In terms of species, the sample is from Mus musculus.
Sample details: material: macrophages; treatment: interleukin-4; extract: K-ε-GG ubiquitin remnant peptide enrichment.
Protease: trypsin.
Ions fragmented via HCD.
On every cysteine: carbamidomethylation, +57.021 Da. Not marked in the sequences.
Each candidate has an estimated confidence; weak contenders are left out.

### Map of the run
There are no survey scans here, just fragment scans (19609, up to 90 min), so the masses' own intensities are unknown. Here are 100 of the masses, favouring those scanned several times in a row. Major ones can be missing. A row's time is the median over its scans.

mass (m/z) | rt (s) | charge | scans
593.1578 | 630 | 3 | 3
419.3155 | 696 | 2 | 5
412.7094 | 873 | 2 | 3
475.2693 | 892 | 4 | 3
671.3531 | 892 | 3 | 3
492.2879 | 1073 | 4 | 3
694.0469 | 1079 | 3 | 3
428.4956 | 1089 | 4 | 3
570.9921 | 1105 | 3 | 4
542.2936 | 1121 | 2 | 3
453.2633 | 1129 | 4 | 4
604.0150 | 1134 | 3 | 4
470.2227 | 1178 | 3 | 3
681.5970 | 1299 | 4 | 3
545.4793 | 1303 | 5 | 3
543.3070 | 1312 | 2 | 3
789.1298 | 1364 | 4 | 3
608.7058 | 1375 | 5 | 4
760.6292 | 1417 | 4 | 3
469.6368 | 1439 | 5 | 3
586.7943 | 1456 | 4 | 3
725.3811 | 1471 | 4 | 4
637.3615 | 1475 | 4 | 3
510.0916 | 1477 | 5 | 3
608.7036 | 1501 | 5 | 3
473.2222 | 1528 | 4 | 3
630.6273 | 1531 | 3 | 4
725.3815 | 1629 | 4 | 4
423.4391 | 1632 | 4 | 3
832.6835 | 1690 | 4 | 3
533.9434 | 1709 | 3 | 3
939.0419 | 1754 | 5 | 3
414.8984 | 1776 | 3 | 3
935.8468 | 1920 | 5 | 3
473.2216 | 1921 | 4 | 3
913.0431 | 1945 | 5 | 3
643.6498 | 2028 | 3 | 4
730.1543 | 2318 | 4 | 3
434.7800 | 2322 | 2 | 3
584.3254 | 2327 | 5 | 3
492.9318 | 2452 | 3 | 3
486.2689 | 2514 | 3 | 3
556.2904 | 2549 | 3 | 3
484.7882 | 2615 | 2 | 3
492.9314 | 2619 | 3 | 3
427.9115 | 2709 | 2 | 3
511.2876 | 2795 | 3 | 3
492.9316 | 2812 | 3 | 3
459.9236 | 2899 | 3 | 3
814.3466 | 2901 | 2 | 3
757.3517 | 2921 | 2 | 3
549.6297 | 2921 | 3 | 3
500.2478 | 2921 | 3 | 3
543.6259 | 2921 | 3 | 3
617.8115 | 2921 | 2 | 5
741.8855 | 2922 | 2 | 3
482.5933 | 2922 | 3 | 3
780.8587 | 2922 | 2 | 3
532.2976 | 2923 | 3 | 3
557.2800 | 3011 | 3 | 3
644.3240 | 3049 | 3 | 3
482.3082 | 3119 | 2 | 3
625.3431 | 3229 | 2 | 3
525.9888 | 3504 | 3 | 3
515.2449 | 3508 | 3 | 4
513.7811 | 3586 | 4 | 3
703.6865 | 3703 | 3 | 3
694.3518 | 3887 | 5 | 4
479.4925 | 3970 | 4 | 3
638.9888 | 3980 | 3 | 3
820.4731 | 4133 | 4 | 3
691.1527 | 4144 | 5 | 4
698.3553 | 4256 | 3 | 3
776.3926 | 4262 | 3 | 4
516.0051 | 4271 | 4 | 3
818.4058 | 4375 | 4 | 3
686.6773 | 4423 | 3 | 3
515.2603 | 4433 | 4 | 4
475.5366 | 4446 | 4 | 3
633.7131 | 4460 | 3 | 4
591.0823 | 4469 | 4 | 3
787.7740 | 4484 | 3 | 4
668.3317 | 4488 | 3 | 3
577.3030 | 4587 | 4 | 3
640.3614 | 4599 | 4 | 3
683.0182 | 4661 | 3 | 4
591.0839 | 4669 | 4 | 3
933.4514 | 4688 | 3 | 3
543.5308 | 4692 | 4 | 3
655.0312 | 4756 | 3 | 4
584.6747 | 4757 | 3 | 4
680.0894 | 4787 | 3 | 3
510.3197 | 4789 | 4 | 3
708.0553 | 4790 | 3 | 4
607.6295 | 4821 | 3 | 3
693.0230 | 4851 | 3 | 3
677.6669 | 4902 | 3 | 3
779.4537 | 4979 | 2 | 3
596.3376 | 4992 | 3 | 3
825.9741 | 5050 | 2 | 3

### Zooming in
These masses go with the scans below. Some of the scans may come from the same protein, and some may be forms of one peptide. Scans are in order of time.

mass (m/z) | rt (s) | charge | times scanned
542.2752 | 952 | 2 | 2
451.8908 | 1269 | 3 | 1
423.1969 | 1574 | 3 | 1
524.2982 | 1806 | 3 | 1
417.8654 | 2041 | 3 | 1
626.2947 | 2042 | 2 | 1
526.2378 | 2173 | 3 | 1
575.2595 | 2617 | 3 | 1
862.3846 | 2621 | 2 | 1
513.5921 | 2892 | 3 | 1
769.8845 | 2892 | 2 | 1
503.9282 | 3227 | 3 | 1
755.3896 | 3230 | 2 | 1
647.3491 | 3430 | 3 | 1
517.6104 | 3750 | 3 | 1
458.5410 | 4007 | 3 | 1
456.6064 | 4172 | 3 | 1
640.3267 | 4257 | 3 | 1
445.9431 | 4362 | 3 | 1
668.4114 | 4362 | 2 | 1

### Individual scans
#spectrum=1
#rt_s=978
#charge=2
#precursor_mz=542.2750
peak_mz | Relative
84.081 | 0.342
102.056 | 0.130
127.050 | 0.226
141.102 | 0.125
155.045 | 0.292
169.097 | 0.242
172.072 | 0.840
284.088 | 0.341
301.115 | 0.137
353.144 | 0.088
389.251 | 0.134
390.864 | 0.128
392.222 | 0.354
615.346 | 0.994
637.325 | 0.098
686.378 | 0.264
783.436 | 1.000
Peak assignments: 389.251 y2, 615.346 y4, 686.378 y5, 783.436 y6, 392.222 y6(2+), 172.072 b2, 301.115 b3, 155.045 b2-NH3, 284.088 b3-NH3, 141.102 int(PA-CO), 169.097 int(PA), 84.081 K-NH3 immonium, 102.056 E immonium
ID: GNEPAPEK(+114.04)K
Conf.: 60%
Other candidates: GNEPAPEKK(+114.04) (35%)
These differ only in where the modification sits.

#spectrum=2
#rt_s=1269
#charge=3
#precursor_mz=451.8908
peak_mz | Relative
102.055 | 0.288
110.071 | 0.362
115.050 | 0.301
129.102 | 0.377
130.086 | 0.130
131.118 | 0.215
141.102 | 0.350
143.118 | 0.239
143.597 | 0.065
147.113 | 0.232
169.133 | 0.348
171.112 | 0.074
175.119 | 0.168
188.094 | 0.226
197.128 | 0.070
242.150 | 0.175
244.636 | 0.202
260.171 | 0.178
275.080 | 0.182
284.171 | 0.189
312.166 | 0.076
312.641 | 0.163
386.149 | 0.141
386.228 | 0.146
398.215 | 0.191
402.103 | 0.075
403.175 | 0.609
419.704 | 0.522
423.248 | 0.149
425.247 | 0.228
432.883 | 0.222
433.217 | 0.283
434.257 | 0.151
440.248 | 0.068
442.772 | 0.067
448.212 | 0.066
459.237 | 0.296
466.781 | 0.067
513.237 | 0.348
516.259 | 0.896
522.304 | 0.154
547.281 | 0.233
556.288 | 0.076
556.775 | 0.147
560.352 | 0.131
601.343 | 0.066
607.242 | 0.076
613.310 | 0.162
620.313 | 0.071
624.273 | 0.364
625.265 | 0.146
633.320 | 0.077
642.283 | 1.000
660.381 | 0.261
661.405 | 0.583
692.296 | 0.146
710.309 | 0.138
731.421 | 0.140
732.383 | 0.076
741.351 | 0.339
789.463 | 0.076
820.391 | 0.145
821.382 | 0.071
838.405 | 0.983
Peak assignments: 147.113 y1, 284.171 y2, 398.215 y3, 513.237 y4, 642.283 y5, 741.351 y6, 838.405 y7, 419.704 y7(2+), 403.175 b2, 516.259 b3, 613.310 b4, 129.102 y1-H2O, 130.086 y1-NH3, 624.273 y5-H2O, 312.641 y5-H2O(2+), 820.391 y7-H2O, 821.382 y7-NH3, 386.149 b2-NH3, 169.133 int(PV-CO), 197.128 int(PV), 692.296 int(PVEDNH), 102.055 E immonium, 110.071 H immonium
ID: K(+114.04)CIPVEDNHK
Conf.: 99%

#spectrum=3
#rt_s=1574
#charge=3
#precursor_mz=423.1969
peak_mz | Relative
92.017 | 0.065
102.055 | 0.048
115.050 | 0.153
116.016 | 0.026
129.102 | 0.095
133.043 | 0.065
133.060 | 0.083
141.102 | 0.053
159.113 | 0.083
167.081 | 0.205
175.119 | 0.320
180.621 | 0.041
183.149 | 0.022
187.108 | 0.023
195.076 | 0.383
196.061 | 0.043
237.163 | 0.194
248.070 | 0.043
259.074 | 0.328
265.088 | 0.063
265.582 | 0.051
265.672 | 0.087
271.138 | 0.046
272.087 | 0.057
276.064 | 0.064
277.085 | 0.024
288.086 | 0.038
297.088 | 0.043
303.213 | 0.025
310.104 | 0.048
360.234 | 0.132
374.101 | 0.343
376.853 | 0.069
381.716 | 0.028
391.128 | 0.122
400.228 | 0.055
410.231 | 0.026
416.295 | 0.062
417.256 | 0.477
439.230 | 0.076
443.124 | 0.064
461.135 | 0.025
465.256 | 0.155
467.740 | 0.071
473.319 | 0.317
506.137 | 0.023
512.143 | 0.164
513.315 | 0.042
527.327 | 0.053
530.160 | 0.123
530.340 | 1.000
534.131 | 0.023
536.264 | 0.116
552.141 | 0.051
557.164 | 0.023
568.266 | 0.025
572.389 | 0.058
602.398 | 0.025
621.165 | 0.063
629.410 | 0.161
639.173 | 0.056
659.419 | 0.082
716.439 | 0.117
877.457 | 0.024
Peak assignments: 175.119 y1, 417.256 y2, 530.340 y3, 265.672 y3(2+), 629.410 y4, 716.439 y5, 277.085 b2, 552.141 b4, 639.173 b5, 400.228 y2-NH3, 513.315 y3-NH3, 259.074 b2-H2O, 374.101 b3-H2O, 534.131 b4-H2O, 621.165 b5-H2O, 102.055 a1, 159.113 int(SV-CO), 187.108 int(SV), 248.070 int(CS), 276.064 int(DC), 133.043 C(cam) immonium
ID: EM(+15.99)DCSVLK(+114.04)R
Conf.: 99%

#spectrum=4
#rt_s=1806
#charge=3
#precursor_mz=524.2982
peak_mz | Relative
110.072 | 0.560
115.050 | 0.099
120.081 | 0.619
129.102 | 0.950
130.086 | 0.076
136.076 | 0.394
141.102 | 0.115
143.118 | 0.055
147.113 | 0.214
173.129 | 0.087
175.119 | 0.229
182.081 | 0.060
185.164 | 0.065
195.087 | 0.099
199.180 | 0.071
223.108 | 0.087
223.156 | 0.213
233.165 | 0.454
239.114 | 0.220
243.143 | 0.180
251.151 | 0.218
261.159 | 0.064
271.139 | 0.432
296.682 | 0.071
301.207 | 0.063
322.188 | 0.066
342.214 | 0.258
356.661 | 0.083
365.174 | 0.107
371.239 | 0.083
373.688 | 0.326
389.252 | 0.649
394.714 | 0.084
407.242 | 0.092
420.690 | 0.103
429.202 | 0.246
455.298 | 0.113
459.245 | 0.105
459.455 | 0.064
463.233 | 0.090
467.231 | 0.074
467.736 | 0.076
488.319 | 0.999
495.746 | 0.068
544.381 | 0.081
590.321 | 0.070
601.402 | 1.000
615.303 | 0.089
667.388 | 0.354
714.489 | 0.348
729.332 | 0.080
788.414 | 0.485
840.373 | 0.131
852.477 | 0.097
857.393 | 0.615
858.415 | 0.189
Peak assignments: 147.113 y1, 389.252 y2, 488.319 y3, 601.402 y4, 301.207 y4(2+), 714.489 y5, 615.303 b5, 729.332 b6, 365.174 b6(2+), 857.393 b7, 429.202 b7(2+), 129.102 y1-H2O, 130.086 y1-NH3, 371.239 y2-H2O, 356.661 b6-NH3(2+), 840.373 b7-NH3, 420.690 b7-NH3(2+), 455.298 int(IVK(+114.04))
ID: IKEEDNQLIVK(+114.04)K
Conf.: 99%

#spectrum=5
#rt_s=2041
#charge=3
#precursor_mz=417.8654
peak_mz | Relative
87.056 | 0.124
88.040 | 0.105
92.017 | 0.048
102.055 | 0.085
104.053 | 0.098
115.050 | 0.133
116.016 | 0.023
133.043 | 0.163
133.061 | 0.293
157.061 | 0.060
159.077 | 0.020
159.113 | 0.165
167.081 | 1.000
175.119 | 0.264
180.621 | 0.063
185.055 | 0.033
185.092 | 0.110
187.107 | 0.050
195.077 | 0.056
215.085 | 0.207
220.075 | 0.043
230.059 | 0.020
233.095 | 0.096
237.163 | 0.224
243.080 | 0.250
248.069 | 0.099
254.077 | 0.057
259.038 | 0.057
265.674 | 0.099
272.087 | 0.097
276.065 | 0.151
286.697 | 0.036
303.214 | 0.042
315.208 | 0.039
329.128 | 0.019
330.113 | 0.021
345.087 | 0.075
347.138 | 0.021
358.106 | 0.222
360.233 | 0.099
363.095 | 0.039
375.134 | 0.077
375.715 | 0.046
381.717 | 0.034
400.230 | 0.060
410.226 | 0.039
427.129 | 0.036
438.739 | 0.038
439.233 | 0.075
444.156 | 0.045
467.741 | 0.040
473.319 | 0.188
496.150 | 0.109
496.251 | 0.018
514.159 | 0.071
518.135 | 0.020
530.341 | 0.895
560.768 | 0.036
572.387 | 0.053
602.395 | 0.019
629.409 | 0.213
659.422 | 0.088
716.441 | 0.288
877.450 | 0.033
Compared with scan 3, the neutral mass is about 15.99 Da lighter. Shared peaks include that scan's y1, y3, y3(2+), y4 and y5.
Peak assignments: 175.119 y1, 530.341 y3, 265.674 y3(2+), 629.409 y4, 315.208 y4(2+), 716.441 y5, 438.739 y6(2+), 496.251 y7(2+), 400.230 y2-NH3, 243.080 b2-H2O, 358.106 b3-H2O, 518.135 b4-H2O, 102.055 a1, 233.095 a2, 329.128 int(CSV-H2O), 345.087 int(DCS-H2O), 347.138 int(CSV), 363.095 int(DCS), 88.040 D immonium, 104.053 M immonium, 133.043 C(cam) immonium
ID: EMDCSVLK(+114.04)R
Conf.: 99%

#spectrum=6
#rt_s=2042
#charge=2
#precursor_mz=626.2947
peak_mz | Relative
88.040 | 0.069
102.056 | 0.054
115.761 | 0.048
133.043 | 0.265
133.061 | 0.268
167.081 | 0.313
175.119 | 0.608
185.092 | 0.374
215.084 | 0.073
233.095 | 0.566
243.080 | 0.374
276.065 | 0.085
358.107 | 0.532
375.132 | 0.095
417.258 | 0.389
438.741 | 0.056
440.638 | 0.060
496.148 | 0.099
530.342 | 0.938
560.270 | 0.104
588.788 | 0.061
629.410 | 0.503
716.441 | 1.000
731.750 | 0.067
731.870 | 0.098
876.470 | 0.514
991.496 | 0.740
Same neutral mass as scan 5, at another charge and at about the same time. Shared peaks include scan 5's y1, y3, y4, y5 and y6(2+).
Peak assignments: 175.119 y1, 417.258 y2, 530.342 y3, 629.410 y4, 716.441 y5, 876.470 y6, 438.741 y6(2+), 991.496 y7, 243.080 b2-H2O, 358.107 b3-H2O, 102.056 a1, 233.095 a2, 276.065 int(DC), 88.040 D immonium, 133.043 C(cam) immonium
ID: EMDCSVLK(+114.04)R
Conf.: 99%

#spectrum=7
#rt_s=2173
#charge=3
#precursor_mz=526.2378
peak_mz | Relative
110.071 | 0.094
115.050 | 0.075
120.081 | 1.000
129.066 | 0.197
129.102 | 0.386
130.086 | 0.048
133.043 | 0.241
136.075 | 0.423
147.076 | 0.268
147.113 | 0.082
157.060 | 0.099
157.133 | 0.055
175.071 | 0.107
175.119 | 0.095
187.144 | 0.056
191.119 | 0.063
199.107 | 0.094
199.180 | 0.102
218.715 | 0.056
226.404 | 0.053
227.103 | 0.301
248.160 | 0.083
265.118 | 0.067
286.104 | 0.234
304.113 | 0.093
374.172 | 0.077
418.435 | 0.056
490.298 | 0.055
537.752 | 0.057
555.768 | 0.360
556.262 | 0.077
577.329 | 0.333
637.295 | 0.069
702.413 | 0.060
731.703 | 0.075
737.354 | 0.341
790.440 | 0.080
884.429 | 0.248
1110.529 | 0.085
Peak assignments: 147.113 y1, 248.160 y2, 490.298 y3, 577.329 y4, 737.354 y5, 884.429 y6, 1110.529 y8, 555.768 y8(2+), 637.295 y9(2+), 175.071 b2, 304.113 b3, 129.102 y1-H2O, 130.086 y1-NH3, 157.060 b2-H2O, 286.104 b3-H2O, 147.076 a2, 199.107 int(PE-CO), 227.103 int(PE), 374.172 int(PEF), 120.081 F immonium, 133.043 C(cam) immonium, 136.075 Y immonium
ID: SSEYPEFCSK(+114.04)TK
Conf.: 99%

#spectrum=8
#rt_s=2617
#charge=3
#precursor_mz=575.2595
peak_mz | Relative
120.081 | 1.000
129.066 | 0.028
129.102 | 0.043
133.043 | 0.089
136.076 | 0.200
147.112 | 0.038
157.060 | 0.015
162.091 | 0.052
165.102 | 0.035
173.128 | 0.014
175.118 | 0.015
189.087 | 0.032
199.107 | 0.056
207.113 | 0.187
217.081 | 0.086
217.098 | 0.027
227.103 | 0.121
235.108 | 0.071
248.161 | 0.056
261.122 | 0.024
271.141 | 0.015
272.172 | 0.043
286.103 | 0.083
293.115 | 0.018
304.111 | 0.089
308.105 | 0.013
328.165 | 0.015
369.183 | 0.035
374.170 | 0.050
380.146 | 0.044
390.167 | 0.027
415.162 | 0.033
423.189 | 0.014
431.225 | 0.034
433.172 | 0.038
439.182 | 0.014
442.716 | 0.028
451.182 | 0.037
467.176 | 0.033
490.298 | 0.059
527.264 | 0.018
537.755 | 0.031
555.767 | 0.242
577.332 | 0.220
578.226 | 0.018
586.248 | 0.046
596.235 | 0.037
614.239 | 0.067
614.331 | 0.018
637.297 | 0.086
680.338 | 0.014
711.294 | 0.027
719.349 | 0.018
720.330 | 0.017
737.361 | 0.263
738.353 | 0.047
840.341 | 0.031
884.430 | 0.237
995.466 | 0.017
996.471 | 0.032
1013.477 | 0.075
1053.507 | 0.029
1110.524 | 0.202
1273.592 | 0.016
Compared with scan 7, this peptide measures about 147.07 Da heavier. Recurring here: scan 7's y2, y3, y4, y5, y6, y8, y8(2+) and y9(2+). Shifted by that mass: scan 7's b3 to 451.182 (b4 here).
Peak assignments: 147.112 y1, 248.161 y2, 490.298 y3, 577.332 y4, 737.361 y5, 369.183 y5(2+), 884.430 y6, 442.716 y6(2+), 1013.477 y7, 1110.524 y8, 555.767 y8(2+), 1273.592 y9, 637.297 y9(2+), 235.108 b2, 451.182 b4, 711.294 b6, 840.341 b7, 129.102 y1-H2O, 719.349 y5-H2O, 720.330 y5-NH3, 995.466 y7-H2O, 217.098 b2-H2O, 433.172 b4-H2O, 596.235 b5-H2O, 207.113 a2, 423.189 a4, 189.087 int(SE-CO), 199.107 int(PE-CO), 217.081 int(SE), 227.103 int(PE), 261.122 int(YP), 286.103 int(SSE-H2O), 293.115 int(EY), 304.111 int(SSE), 308.105 int(FC), 374.170 int(PEF), 380.146 int(SEY), 390.167 int(EYP), 431.225 int(SK(+114.04)T), 467.176 int(SSEY), 120.081 F immonium, 133.043 C(cam) immonium, 136.076 Y immonium
ID: FSSEYPEFCSK(+114.04)TK
Conf.: 99%

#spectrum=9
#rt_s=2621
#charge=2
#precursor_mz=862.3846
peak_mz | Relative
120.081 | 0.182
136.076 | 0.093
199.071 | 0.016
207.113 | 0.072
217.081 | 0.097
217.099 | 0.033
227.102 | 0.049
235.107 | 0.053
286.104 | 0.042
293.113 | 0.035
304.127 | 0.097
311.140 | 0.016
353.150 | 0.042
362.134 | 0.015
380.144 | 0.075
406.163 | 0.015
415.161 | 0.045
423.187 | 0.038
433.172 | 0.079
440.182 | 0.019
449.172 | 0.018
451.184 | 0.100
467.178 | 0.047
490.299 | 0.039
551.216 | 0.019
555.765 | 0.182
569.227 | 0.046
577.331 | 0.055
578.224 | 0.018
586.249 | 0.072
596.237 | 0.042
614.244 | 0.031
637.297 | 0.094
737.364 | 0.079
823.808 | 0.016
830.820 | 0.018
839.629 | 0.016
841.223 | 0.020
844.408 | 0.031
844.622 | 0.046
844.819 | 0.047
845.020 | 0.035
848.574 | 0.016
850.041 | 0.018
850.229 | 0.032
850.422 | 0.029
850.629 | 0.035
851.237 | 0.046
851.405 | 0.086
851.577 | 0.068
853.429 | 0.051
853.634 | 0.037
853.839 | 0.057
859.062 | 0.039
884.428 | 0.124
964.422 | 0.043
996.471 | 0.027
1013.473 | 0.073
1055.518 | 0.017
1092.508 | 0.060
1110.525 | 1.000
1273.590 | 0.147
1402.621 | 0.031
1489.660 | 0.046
Same neutral mass as scan 8, at another charge and at about the same time. The peaks in common include that scan's y4, y5, y6, y7, y8, y8(2+), y9 and y9(2+).
Peak assignments: 490.299 y3, 577.331 y4, 737.364 y5, 884.428 y6, 1013.473 y7, 1110.525 y8, 555.765 y8(2+), 1273.590 y9, 637.297 y9(2+), 1402.621 y10, 1489.660 y11, 235.107 b2, 451.184 b4, 614.244 b5, 1092.508 y8-H2O, 217.099 b2-H2O, 304.127 b3-H2O, 433.172 b4-H2O, 596.237 b5-H2O, 207.113 a2, 423.187 a4, 586.249 a5, 199.071 int(SE-H2O), 217.081 int(SE), 227.102 int(PE), 293.113 int(EY), 362.134 int(SEY-H2O), 380.144 int(SEY), 467.178 int(SSEY), 120.081 F immonium, 136.076 Y immonium
ID: FSSEYPEFCSK(+114.04)TK
Conf.: 90%
Other candidates: FSSEYPEFCSKTK(+114.04) (5%)
These differ only in where the modification sits.

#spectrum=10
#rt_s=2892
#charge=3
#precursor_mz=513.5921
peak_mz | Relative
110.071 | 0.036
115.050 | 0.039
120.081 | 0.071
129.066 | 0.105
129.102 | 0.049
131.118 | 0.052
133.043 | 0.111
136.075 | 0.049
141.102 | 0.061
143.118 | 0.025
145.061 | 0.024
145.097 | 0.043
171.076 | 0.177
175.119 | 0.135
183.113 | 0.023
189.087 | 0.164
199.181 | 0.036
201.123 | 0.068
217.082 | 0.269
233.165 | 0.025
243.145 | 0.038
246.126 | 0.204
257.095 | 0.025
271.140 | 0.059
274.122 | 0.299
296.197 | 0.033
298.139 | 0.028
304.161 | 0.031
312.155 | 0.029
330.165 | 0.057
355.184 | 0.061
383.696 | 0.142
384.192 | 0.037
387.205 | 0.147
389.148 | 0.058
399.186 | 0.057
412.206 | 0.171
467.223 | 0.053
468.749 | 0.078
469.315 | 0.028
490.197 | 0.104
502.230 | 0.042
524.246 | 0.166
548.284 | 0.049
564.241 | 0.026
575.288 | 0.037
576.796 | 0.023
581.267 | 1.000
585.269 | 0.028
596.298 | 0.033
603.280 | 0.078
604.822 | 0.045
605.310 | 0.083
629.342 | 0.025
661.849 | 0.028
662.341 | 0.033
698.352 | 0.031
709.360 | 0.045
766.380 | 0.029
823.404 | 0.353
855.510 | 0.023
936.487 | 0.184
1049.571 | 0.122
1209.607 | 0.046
Peak assignments: 175.119 y1, 304.161 y2, 467.223 y3, 524.246 y4, 581.267 y5, 823.404 y6, 412.206 y6(2+), 936.487 y7, 468.749 y7(2+), 1049.571 y8, 1209.607 y9, 605.310 y9(2+), 661.849 y10(2+), 217.082 b2, 330.165 b3, 490.197 b4, 603.280 b5, 564.241 y5-NH3, 596.298 y9-H2O(2+), 312.155 b3-H2O, 585.269 b5-H2O, 698.352 b6-H2O, 189.087 a2, 575.288 a5, 115.050 int(GG), 246.126 int(IC-CO), 274.122 int(IC), 387.205 int(ICL), 389.148 int(DIC), 469.315 int(LLK(+114.04)), 502.230 int(DICL), 629.342 int(CLLK(+114.04)), 133.043 C(cam) immonium, 136.075 Y immonium
ID: TDICLLK(+114.04)GGYER
Conf.: 99%

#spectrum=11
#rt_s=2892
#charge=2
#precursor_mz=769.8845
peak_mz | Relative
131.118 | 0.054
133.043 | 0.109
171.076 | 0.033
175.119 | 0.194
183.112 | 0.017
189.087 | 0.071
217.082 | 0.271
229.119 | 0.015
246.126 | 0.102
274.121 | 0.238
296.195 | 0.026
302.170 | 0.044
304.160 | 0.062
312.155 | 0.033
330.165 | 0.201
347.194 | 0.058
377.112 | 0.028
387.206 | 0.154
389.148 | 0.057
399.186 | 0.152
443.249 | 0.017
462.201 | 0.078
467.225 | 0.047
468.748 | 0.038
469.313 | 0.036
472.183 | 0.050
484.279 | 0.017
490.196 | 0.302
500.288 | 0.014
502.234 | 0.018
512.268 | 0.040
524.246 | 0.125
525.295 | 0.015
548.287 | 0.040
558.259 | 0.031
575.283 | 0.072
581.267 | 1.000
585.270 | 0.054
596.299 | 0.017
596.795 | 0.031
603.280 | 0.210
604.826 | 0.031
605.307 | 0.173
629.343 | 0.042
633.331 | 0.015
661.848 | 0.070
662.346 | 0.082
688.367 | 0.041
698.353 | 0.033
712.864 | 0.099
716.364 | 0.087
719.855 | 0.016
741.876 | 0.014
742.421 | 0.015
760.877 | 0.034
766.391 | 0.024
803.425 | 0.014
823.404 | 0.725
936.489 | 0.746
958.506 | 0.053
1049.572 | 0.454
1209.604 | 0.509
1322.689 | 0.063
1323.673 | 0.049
Same neutral mass as scan 10, at another charge and at about the same time. The peaks in common include scan 10's y5, y6, y7, y7(2+), y8, y9, y9(2+) and y10(2+).
Peak assignments: 175.119 y1, 304.160 y2, 467.225 y3, 524.246 y4, 581.267 y5, 823.404 y6, 936.489 y7, 468.748 y7(2+), 1049.572 y8, 525.295 y8(2+), 1209.604 y9, 605.307 y9(2+), 1322.689 y10, 661.848 y10(2+), 217.082 b2, 330.165 b3, 490.196 b4, 603.280 b5, 716.364 b6, 958.506 b7, 596.299 y9-H2O(2+), 596.795 y9-NH3(2+), 312.155 b3-H2O, 472.183 b4-H2O, 585.270 b5-H2O, 698.353 b6-H2O, 189.087 a2, 302.170 a3, 462.201 a4, 575.283 a5, 688.367 a6, 760.877 parent-H2O(2+), 229.119 int(DI), 246.126 int(IC-CO), 274.121 int(IC), 387.206 int(ICL), 389.148 int(DIC), 469.313 int(LLK(+114.04)), 500.288 int(ICLL), 502.234 int(DICL), 629.343 int(CLLK(+114.04)), 133.043 C(cam) immonium, 662.346 y10(2+)+i
ID: TDICLLK(+114.04)GGYER
Conf.: 99%

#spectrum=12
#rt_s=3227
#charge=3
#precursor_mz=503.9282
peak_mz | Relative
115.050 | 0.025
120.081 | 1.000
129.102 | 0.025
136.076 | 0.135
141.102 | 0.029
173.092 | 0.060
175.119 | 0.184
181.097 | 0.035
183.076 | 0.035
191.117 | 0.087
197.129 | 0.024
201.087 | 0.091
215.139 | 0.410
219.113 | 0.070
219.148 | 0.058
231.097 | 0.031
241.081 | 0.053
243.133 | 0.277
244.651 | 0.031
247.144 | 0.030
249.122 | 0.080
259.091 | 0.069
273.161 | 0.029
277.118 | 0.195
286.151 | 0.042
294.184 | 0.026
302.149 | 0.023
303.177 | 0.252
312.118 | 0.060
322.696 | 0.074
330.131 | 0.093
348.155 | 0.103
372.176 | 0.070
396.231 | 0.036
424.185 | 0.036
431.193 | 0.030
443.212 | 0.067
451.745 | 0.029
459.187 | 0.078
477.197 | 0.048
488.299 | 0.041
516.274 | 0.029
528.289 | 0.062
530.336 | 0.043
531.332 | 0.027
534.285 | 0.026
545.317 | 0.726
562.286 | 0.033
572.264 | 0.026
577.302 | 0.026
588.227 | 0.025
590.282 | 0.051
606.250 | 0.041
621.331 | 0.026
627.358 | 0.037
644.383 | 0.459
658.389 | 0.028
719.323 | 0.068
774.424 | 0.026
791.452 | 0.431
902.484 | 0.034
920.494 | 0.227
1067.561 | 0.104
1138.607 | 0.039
Peak assignments: 175.119 y1, 303.177 y2, 545.317 y3, 273.161 y3(2+), 644.383 y4, 322.696 y4(2+), 791.452 y5, 396.231 y5(2+), 920.494 y6, 1067.561 y7, 534.285 y7(2+), 1138.607 y8, 243.133 b2, 372.176 b3, 443.212 b4, 590.282 b5, 719.323 b6, 286.151 y2-NH3, 528.289 y3-NH3, 627.358 y4-NH3, 774.424 y5-NH3, 902.484 y6-H2O, 451.745 y6-H2O(2+), 572.264 b5-H2O, 215.139 a2, 562.286 a5, 173.092 int(EA-CO), 183.076 int(EA-H2O), 191.117 int(AF-CO), 201.087 int(EA), 219.113 int(AF), 219.148 int(FV-CO), 231.097 int(EE-CO), 241.081 int(EE-H2O), 247.144 int(FV), 249.122 int(FE-CO), 259.091 int(EE), 277.118 int(FE), 312.118 int(EEA-H2O), 330.131 int(EEA), 348.155 int(EAF), 424.185 int(FEF), 477.197 int(EEAF), 120.081 F immonium
ID: LEEAFEFVK(+114.04)QR
Conf.: 99%

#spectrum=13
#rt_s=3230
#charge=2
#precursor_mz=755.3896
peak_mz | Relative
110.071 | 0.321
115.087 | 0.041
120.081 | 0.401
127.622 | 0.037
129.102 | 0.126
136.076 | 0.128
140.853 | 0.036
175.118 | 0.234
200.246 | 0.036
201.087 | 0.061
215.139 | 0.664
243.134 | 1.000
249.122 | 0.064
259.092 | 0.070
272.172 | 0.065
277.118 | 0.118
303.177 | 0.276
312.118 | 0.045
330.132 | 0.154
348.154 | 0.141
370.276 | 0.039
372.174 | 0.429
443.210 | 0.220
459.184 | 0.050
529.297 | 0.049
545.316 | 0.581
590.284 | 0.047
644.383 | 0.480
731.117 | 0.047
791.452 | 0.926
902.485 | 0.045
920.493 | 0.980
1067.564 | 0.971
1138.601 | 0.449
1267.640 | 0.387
The same neutral mass as scan 12, at another charge and at about the same time. Shared peaks include scan 12's y1, y2, y3, y4, y5, y6, y7 and y8.
Peak assignments: 175.118 y1, 303.177 y2, 545.316 y3, 644.383 y4, 791.452 y5, 920.493 y6, 1067.564 y7, 1138.601 y8, 1267.640 y9, 243.134 b2, 372.174 b3, 443.210 b4, 590.284 b5, 902.485 y6-H2O, 215.139 a2, 201.087 int(EA), 249.122 int(FE-CO), 259.092 int(EE), 277.118 int(FE), 312.118 int(EEA-H2O), 330.132 int(EEA), 348.154 int(EAF), 120.081 F immonium
ID: LEEAFEFVK(+114.04)QR
Conf.: 99%

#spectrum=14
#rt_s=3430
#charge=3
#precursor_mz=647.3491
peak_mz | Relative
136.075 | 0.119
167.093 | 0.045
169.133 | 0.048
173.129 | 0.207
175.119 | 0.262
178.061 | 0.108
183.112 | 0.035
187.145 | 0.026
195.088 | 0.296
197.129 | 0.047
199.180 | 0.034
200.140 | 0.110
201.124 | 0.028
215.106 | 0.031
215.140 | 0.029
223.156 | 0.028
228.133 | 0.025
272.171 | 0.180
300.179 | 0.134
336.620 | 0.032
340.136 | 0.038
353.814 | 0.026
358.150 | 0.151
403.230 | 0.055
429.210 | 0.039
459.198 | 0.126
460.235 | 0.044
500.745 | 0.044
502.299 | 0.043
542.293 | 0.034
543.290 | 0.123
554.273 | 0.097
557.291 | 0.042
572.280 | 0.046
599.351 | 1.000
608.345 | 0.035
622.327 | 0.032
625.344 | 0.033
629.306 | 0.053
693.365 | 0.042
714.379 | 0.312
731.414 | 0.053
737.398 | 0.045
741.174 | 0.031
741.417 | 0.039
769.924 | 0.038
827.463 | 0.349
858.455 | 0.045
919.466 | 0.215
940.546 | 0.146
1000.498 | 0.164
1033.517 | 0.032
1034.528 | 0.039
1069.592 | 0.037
Peak assignments: 175.119 y1, 403.230 y3, 502.299 y4, 599.351 y5, 300.179 y5(2+), 714.379 y6, 827.463 y7, 940.546 y8, 1069.592 y9, 741.417 y12(2+), 195.088 b2, 358.150 b3, 459.198 b4, 572.280 b5, 629.306 b6, 500.745 b8(2+), 557.291 b9(2+), 340.136 b3-H2O, 554.273 b5-H2O, 167.093 a2, 169.133 int(PV-CO), 187.145 int(TI-CO), 197.129 int(PV), 215.140 int(TI), 429.210 int(GK(+114.04)E), 542.293 int(IGK(+114.04)E), 136.075 Y immonium
ID: GHYTIGK(+114.04)EIIDPVLDR
Conf.: 99%

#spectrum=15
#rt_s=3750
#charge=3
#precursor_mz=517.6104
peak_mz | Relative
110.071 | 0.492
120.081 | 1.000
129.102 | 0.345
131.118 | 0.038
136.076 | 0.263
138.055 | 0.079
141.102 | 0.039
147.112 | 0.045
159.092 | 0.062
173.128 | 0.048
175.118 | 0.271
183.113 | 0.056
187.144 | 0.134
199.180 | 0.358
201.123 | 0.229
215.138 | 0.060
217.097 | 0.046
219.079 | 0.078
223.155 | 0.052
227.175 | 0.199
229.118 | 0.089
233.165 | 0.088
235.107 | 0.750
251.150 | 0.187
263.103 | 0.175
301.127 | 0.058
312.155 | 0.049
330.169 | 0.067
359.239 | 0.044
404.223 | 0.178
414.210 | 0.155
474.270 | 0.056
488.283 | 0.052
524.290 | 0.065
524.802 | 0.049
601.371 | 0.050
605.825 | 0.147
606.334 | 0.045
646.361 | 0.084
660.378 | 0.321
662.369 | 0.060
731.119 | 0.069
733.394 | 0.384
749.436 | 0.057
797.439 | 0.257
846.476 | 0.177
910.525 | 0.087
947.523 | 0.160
Peak assignments: 175.118 y1, 404.223 y3, 646.361 y4, 733.394 y5, 846.476 y6, 947.523 y7, 474.270 y7(2+), 263.103 b2, 235.107 a2, 173.128 int(LS-CO), 183.113 int(LS-H2O), 187.144 int(LT-CO), 201.123 int(LS), 215.138 int(LT), 229.118 int(ID), 120.081 F immonium
ID: DFIDLTLSK(+114.04)TQR
Conf.: 99%

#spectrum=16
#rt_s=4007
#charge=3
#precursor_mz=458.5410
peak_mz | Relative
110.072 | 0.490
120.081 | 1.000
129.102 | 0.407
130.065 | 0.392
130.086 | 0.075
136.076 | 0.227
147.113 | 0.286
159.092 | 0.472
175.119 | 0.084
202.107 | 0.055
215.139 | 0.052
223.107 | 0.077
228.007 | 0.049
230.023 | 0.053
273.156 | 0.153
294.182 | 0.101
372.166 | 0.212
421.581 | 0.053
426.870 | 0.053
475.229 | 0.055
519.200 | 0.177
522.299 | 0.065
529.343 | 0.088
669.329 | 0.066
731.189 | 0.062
Peak assignments: no assignments
ID: unassigned

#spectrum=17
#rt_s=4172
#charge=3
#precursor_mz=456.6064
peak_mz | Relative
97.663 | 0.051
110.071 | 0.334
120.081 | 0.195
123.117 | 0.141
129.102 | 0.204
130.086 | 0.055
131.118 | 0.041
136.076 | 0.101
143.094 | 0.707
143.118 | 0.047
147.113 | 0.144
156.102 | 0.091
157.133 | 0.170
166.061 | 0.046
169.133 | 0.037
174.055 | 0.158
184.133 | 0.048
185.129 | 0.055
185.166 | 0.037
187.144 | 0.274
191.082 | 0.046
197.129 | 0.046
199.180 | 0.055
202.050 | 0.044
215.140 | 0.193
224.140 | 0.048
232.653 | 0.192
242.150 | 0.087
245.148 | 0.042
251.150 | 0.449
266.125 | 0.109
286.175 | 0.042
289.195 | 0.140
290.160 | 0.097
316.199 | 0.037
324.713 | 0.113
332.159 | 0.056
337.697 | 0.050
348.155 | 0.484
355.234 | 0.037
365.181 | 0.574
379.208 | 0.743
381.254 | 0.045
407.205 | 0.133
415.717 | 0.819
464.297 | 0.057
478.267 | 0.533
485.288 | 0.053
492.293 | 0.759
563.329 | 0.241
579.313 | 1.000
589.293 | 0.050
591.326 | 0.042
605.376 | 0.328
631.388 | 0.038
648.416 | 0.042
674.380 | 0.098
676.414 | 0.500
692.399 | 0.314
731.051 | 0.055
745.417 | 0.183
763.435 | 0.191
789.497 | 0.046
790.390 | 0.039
Peak assignments: 147.113 y1, 365.181 y2, 478.267 y3, 579.313 y4, 290.160 y4(2+), 692.399 y5, 763.435 y6, 251.150 b2, 379.208 b3, 492.293 b4, 605.376 b5, 676.414 b6, 789.497 b7, 129.102 y1-H2O, 130.086 y1-NH3, 348.155 y2-NH3, 674.380 y5-H2O, 337.697 y5-H2O(2+), 745.417 y6-H2O, 464.297 a4, 648.416 a6, 157.133 int(LA-CO), 185.129 int(LA), 187.144 int(LT-CO), 197.129 int(LT-H2O), 215.140 int(LT), 242.150 int(QL), 266.125 int(HQ), 286.175 int(ALT), 332.159 int(LW(+31.99)), 355.234 int(QLL), 110.071 H immonium
ID: LHQLLALTLW(+31.99)K
Conf.: 90%

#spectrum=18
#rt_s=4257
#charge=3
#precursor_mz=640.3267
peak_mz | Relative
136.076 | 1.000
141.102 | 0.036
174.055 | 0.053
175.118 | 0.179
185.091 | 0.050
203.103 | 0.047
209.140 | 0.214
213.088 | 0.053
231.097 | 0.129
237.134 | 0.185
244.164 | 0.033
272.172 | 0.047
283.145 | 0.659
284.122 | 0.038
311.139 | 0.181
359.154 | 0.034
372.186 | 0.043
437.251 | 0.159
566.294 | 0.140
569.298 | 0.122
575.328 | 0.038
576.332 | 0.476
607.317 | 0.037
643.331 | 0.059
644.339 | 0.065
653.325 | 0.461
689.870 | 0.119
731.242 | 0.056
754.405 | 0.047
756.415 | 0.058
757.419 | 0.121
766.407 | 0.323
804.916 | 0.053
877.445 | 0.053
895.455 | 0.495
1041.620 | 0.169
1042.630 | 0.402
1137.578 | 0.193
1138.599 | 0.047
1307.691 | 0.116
Peak assignments: 175.118 y1, 437.251 y3, 566.294 y4, 653.325 y5, 766.407 y6, 895.455 y7, 1137.578 y8, 569.298 y8(2+), 1307.691 y10, 689.870 y11(2+), 804.916 y13(2+), 311.139 b2, 877.445 y7-H2O, 283.145 a2, 203.103 int(TE-CO), 213.088 int(TE-H2O), 231.097 int(TE), 359.154 int(TEAG), 372.186 int(K(+114.04)E), 136.076 Y immonium
ID: YFTEAGLK(+114.04)ELSEYVR
Conf.: 90%

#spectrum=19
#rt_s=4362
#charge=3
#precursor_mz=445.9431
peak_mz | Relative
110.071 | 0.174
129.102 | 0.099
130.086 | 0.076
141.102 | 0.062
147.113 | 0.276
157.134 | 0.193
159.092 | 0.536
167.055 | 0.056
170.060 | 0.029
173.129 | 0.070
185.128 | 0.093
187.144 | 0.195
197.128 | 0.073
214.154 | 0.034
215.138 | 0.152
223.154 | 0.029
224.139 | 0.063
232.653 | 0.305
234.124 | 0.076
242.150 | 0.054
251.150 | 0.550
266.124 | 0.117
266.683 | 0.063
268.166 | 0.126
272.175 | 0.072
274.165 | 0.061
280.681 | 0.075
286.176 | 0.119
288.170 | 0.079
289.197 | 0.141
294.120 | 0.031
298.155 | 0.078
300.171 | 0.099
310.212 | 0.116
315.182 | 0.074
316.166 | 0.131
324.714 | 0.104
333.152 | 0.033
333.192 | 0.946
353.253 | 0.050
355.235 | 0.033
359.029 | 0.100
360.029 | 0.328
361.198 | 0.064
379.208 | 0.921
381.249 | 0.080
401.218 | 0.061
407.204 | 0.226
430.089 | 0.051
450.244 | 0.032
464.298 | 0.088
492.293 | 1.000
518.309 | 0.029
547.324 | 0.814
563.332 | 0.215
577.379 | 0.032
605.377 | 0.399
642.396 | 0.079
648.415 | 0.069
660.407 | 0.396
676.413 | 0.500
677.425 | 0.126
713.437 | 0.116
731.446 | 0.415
Against scan 17, this peptide measures about 31.99 Da lighter. The peaks in common include that scan's b2, b3, b4, b5, b6 and y1. Moved by the same mass, divided by the ion's charge: that scan's y2 to 333.192, y4 to 547.324, y4(2+) to 274.165, y5 to 660.407, y6 to 731.446.
Peak assignments: 147.113 y1, 333.192 y2, 547.324 y4, 274.165 y4(2+), 660.407 y5, 731.446 y6, 251.150 b2, 379.208 b3, 492.293 b4, 605.377 b5, 676.413 b6, 129.102 y1-H2O, 130.086 y1-NH3, 315.182 y2-H2O, 316.166 y2-NH3, 642.396 y5-H2O, 713.437 y6-H2O, 361.198 b3-H2O, 223.154 a2, 464.298 a4, 577.379 a5, 648.415 a6, 157.134 int(LA-CO), 185.128 int(LA), 187.144 int(LT-CO), 197.128 int(LT-H2O), 214.154 int(QL-CO), 215.138 int(LT), 242.150 int(QL), 266.124 int(HQ), 268.166 int(ALT-H2O), 272.175 int(LW-CO), 286.176 int(ALT), 300.171 int(LW), 355.235 int(QLL), 401.218 int(TLW), 110.071 H immonium, 159.092 W immonium
ID: LHQLLALTLWK
Conf.: 99%

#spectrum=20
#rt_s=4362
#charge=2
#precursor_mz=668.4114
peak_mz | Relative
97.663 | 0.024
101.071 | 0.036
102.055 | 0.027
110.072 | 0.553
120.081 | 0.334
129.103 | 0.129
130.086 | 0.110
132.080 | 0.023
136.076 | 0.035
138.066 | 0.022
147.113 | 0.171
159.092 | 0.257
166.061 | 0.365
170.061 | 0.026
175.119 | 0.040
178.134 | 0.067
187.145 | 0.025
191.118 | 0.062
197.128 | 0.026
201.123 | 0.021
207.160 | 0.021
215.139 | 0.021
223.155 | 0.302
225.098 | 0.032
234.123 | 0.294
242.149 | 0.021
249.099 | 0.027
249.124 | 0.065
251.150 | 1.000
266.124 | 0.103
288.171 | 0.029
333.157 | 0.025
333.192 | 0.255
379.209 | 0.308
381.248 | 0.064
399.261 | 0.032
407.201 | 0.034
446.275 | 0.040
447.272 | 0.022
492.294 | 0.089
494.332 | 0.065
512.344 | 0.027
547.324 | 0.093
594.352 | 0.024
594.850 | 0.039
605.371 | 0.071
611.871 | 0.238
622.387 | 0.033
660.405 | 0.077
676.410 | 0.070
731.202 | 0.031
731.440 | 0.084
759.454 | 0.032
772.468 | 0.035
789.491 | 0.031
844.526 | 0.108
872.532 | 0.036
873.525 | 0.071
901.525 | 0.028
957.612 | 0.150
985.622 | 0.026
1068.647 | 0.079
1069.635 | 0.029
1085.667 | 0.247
Same neutral mass as scan 19, in a different charge state and at about the same time. The peaks in common include that scan's b4, b5, b6, y1, y2, y4, y5 and y6.
Peak assignments: 147.113 y1, 333.192 y2, 446.275 y3, 547.324 y4, 660.405 y5, 731.440 y6, 844.526 y7, 957.612 y8, 1085.667 y9, 611.871 y10(2+), 251.150 b2, 379.209 b3, 492.294 b4, 605.371 b5, 676.410 b6, 789.491 b7, 129.103 y1-H2O, 130.086 y1-NH3, 1068.647 y9-NH3, 772.468 b7-NH3, 872.532 b8-H2O, 873.525 b8-NH3, 985.622 b9-H2O, 223.155 a2, 187.145 int(LT-CO), 197.128 int(LT-H2O), 215.139 int(LT), 242.149 int(QL), 266.124 int(HQ), 399.261 int(LALT), 101.071 Q immonium, 110.072 H immonium, 159.092 W immonium
ID: LHQLLALTLWK
Conf.: 99%

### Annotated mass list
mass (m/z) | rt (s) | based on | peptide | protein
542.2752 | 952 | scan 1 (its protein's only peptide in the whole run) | GNEPAPEK(+114.04)K (site uncertain) | Smap2 (rests on one peptide)
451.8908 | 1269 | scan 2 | K(+114.04)CIPVEDNHK | Dusp4
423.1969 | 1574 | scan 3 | EM(+15.99)DCSVLK(+114.04)R | Dusp4
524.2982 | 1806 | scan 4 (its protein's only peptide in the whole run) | IKEEDNQLIVK(+114.04)K | Cd82 (rests on one peptide)
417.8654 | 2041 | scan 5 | EMDCSVLK(+114.04)R | Dusp4
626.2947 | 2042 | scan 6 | EMDCSVLK(+114.04)R | Dusp4
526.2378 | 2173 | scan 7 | SSEYPEFCSK(+114.04)TK | Dusp4
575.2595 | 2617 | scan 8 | FSSEYPEFCSK(+114.04)TK | Dusp4
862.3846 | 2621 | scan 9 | FSSEYPEFCSK(+114.04)TK (site uncertain) | Dusp4
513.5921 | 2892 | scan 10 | TDICLLK(+114.04)GGYER | Dusp4
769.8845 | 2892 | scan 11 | TDICLLK(+114.04)GGYER | Dusp4
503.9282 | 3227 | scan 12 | LEEAFEFVK(+114.04)QR | Dusp4
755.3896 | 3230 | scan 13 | LEEAFEFVK(+114.04)QR | Dusp4
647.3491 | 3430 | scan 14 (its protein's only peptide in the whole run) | GHYTIGK(+114.04)EIIDPVLDR | Tuba4a (rests on one peptide)
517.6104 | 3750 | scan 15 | DFIDLTLSK(+114.04)TQR | Gtpbp4
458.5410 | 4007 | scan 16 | no label | -
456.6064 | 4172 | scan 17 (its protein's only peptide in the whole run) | LHQLLALTLW(+31.99)K | Get4 (rests on one peptide)
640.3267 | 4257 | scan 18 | YFTEAGLK(+114.04)ELSEYVR | Bzw1
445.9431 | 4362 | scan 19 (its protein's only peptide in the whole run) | LHQLLALTLWK | Get4 (rests on one peptide)
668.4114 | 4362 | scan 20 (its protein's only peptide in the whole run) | LHQLLALTLWK | Get4 (rests on one peptide)

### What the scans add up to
- Scans 2, 3, 5, 6, 7, 8, 9, 10, 11, 12 and 13: 6 peptides of Dual specificity protein phosphatase 4 (Dusp4, Q8BFV3). These scans cover residues 9-17, 142-166, 247-256 and 307-317 of its 398 residues.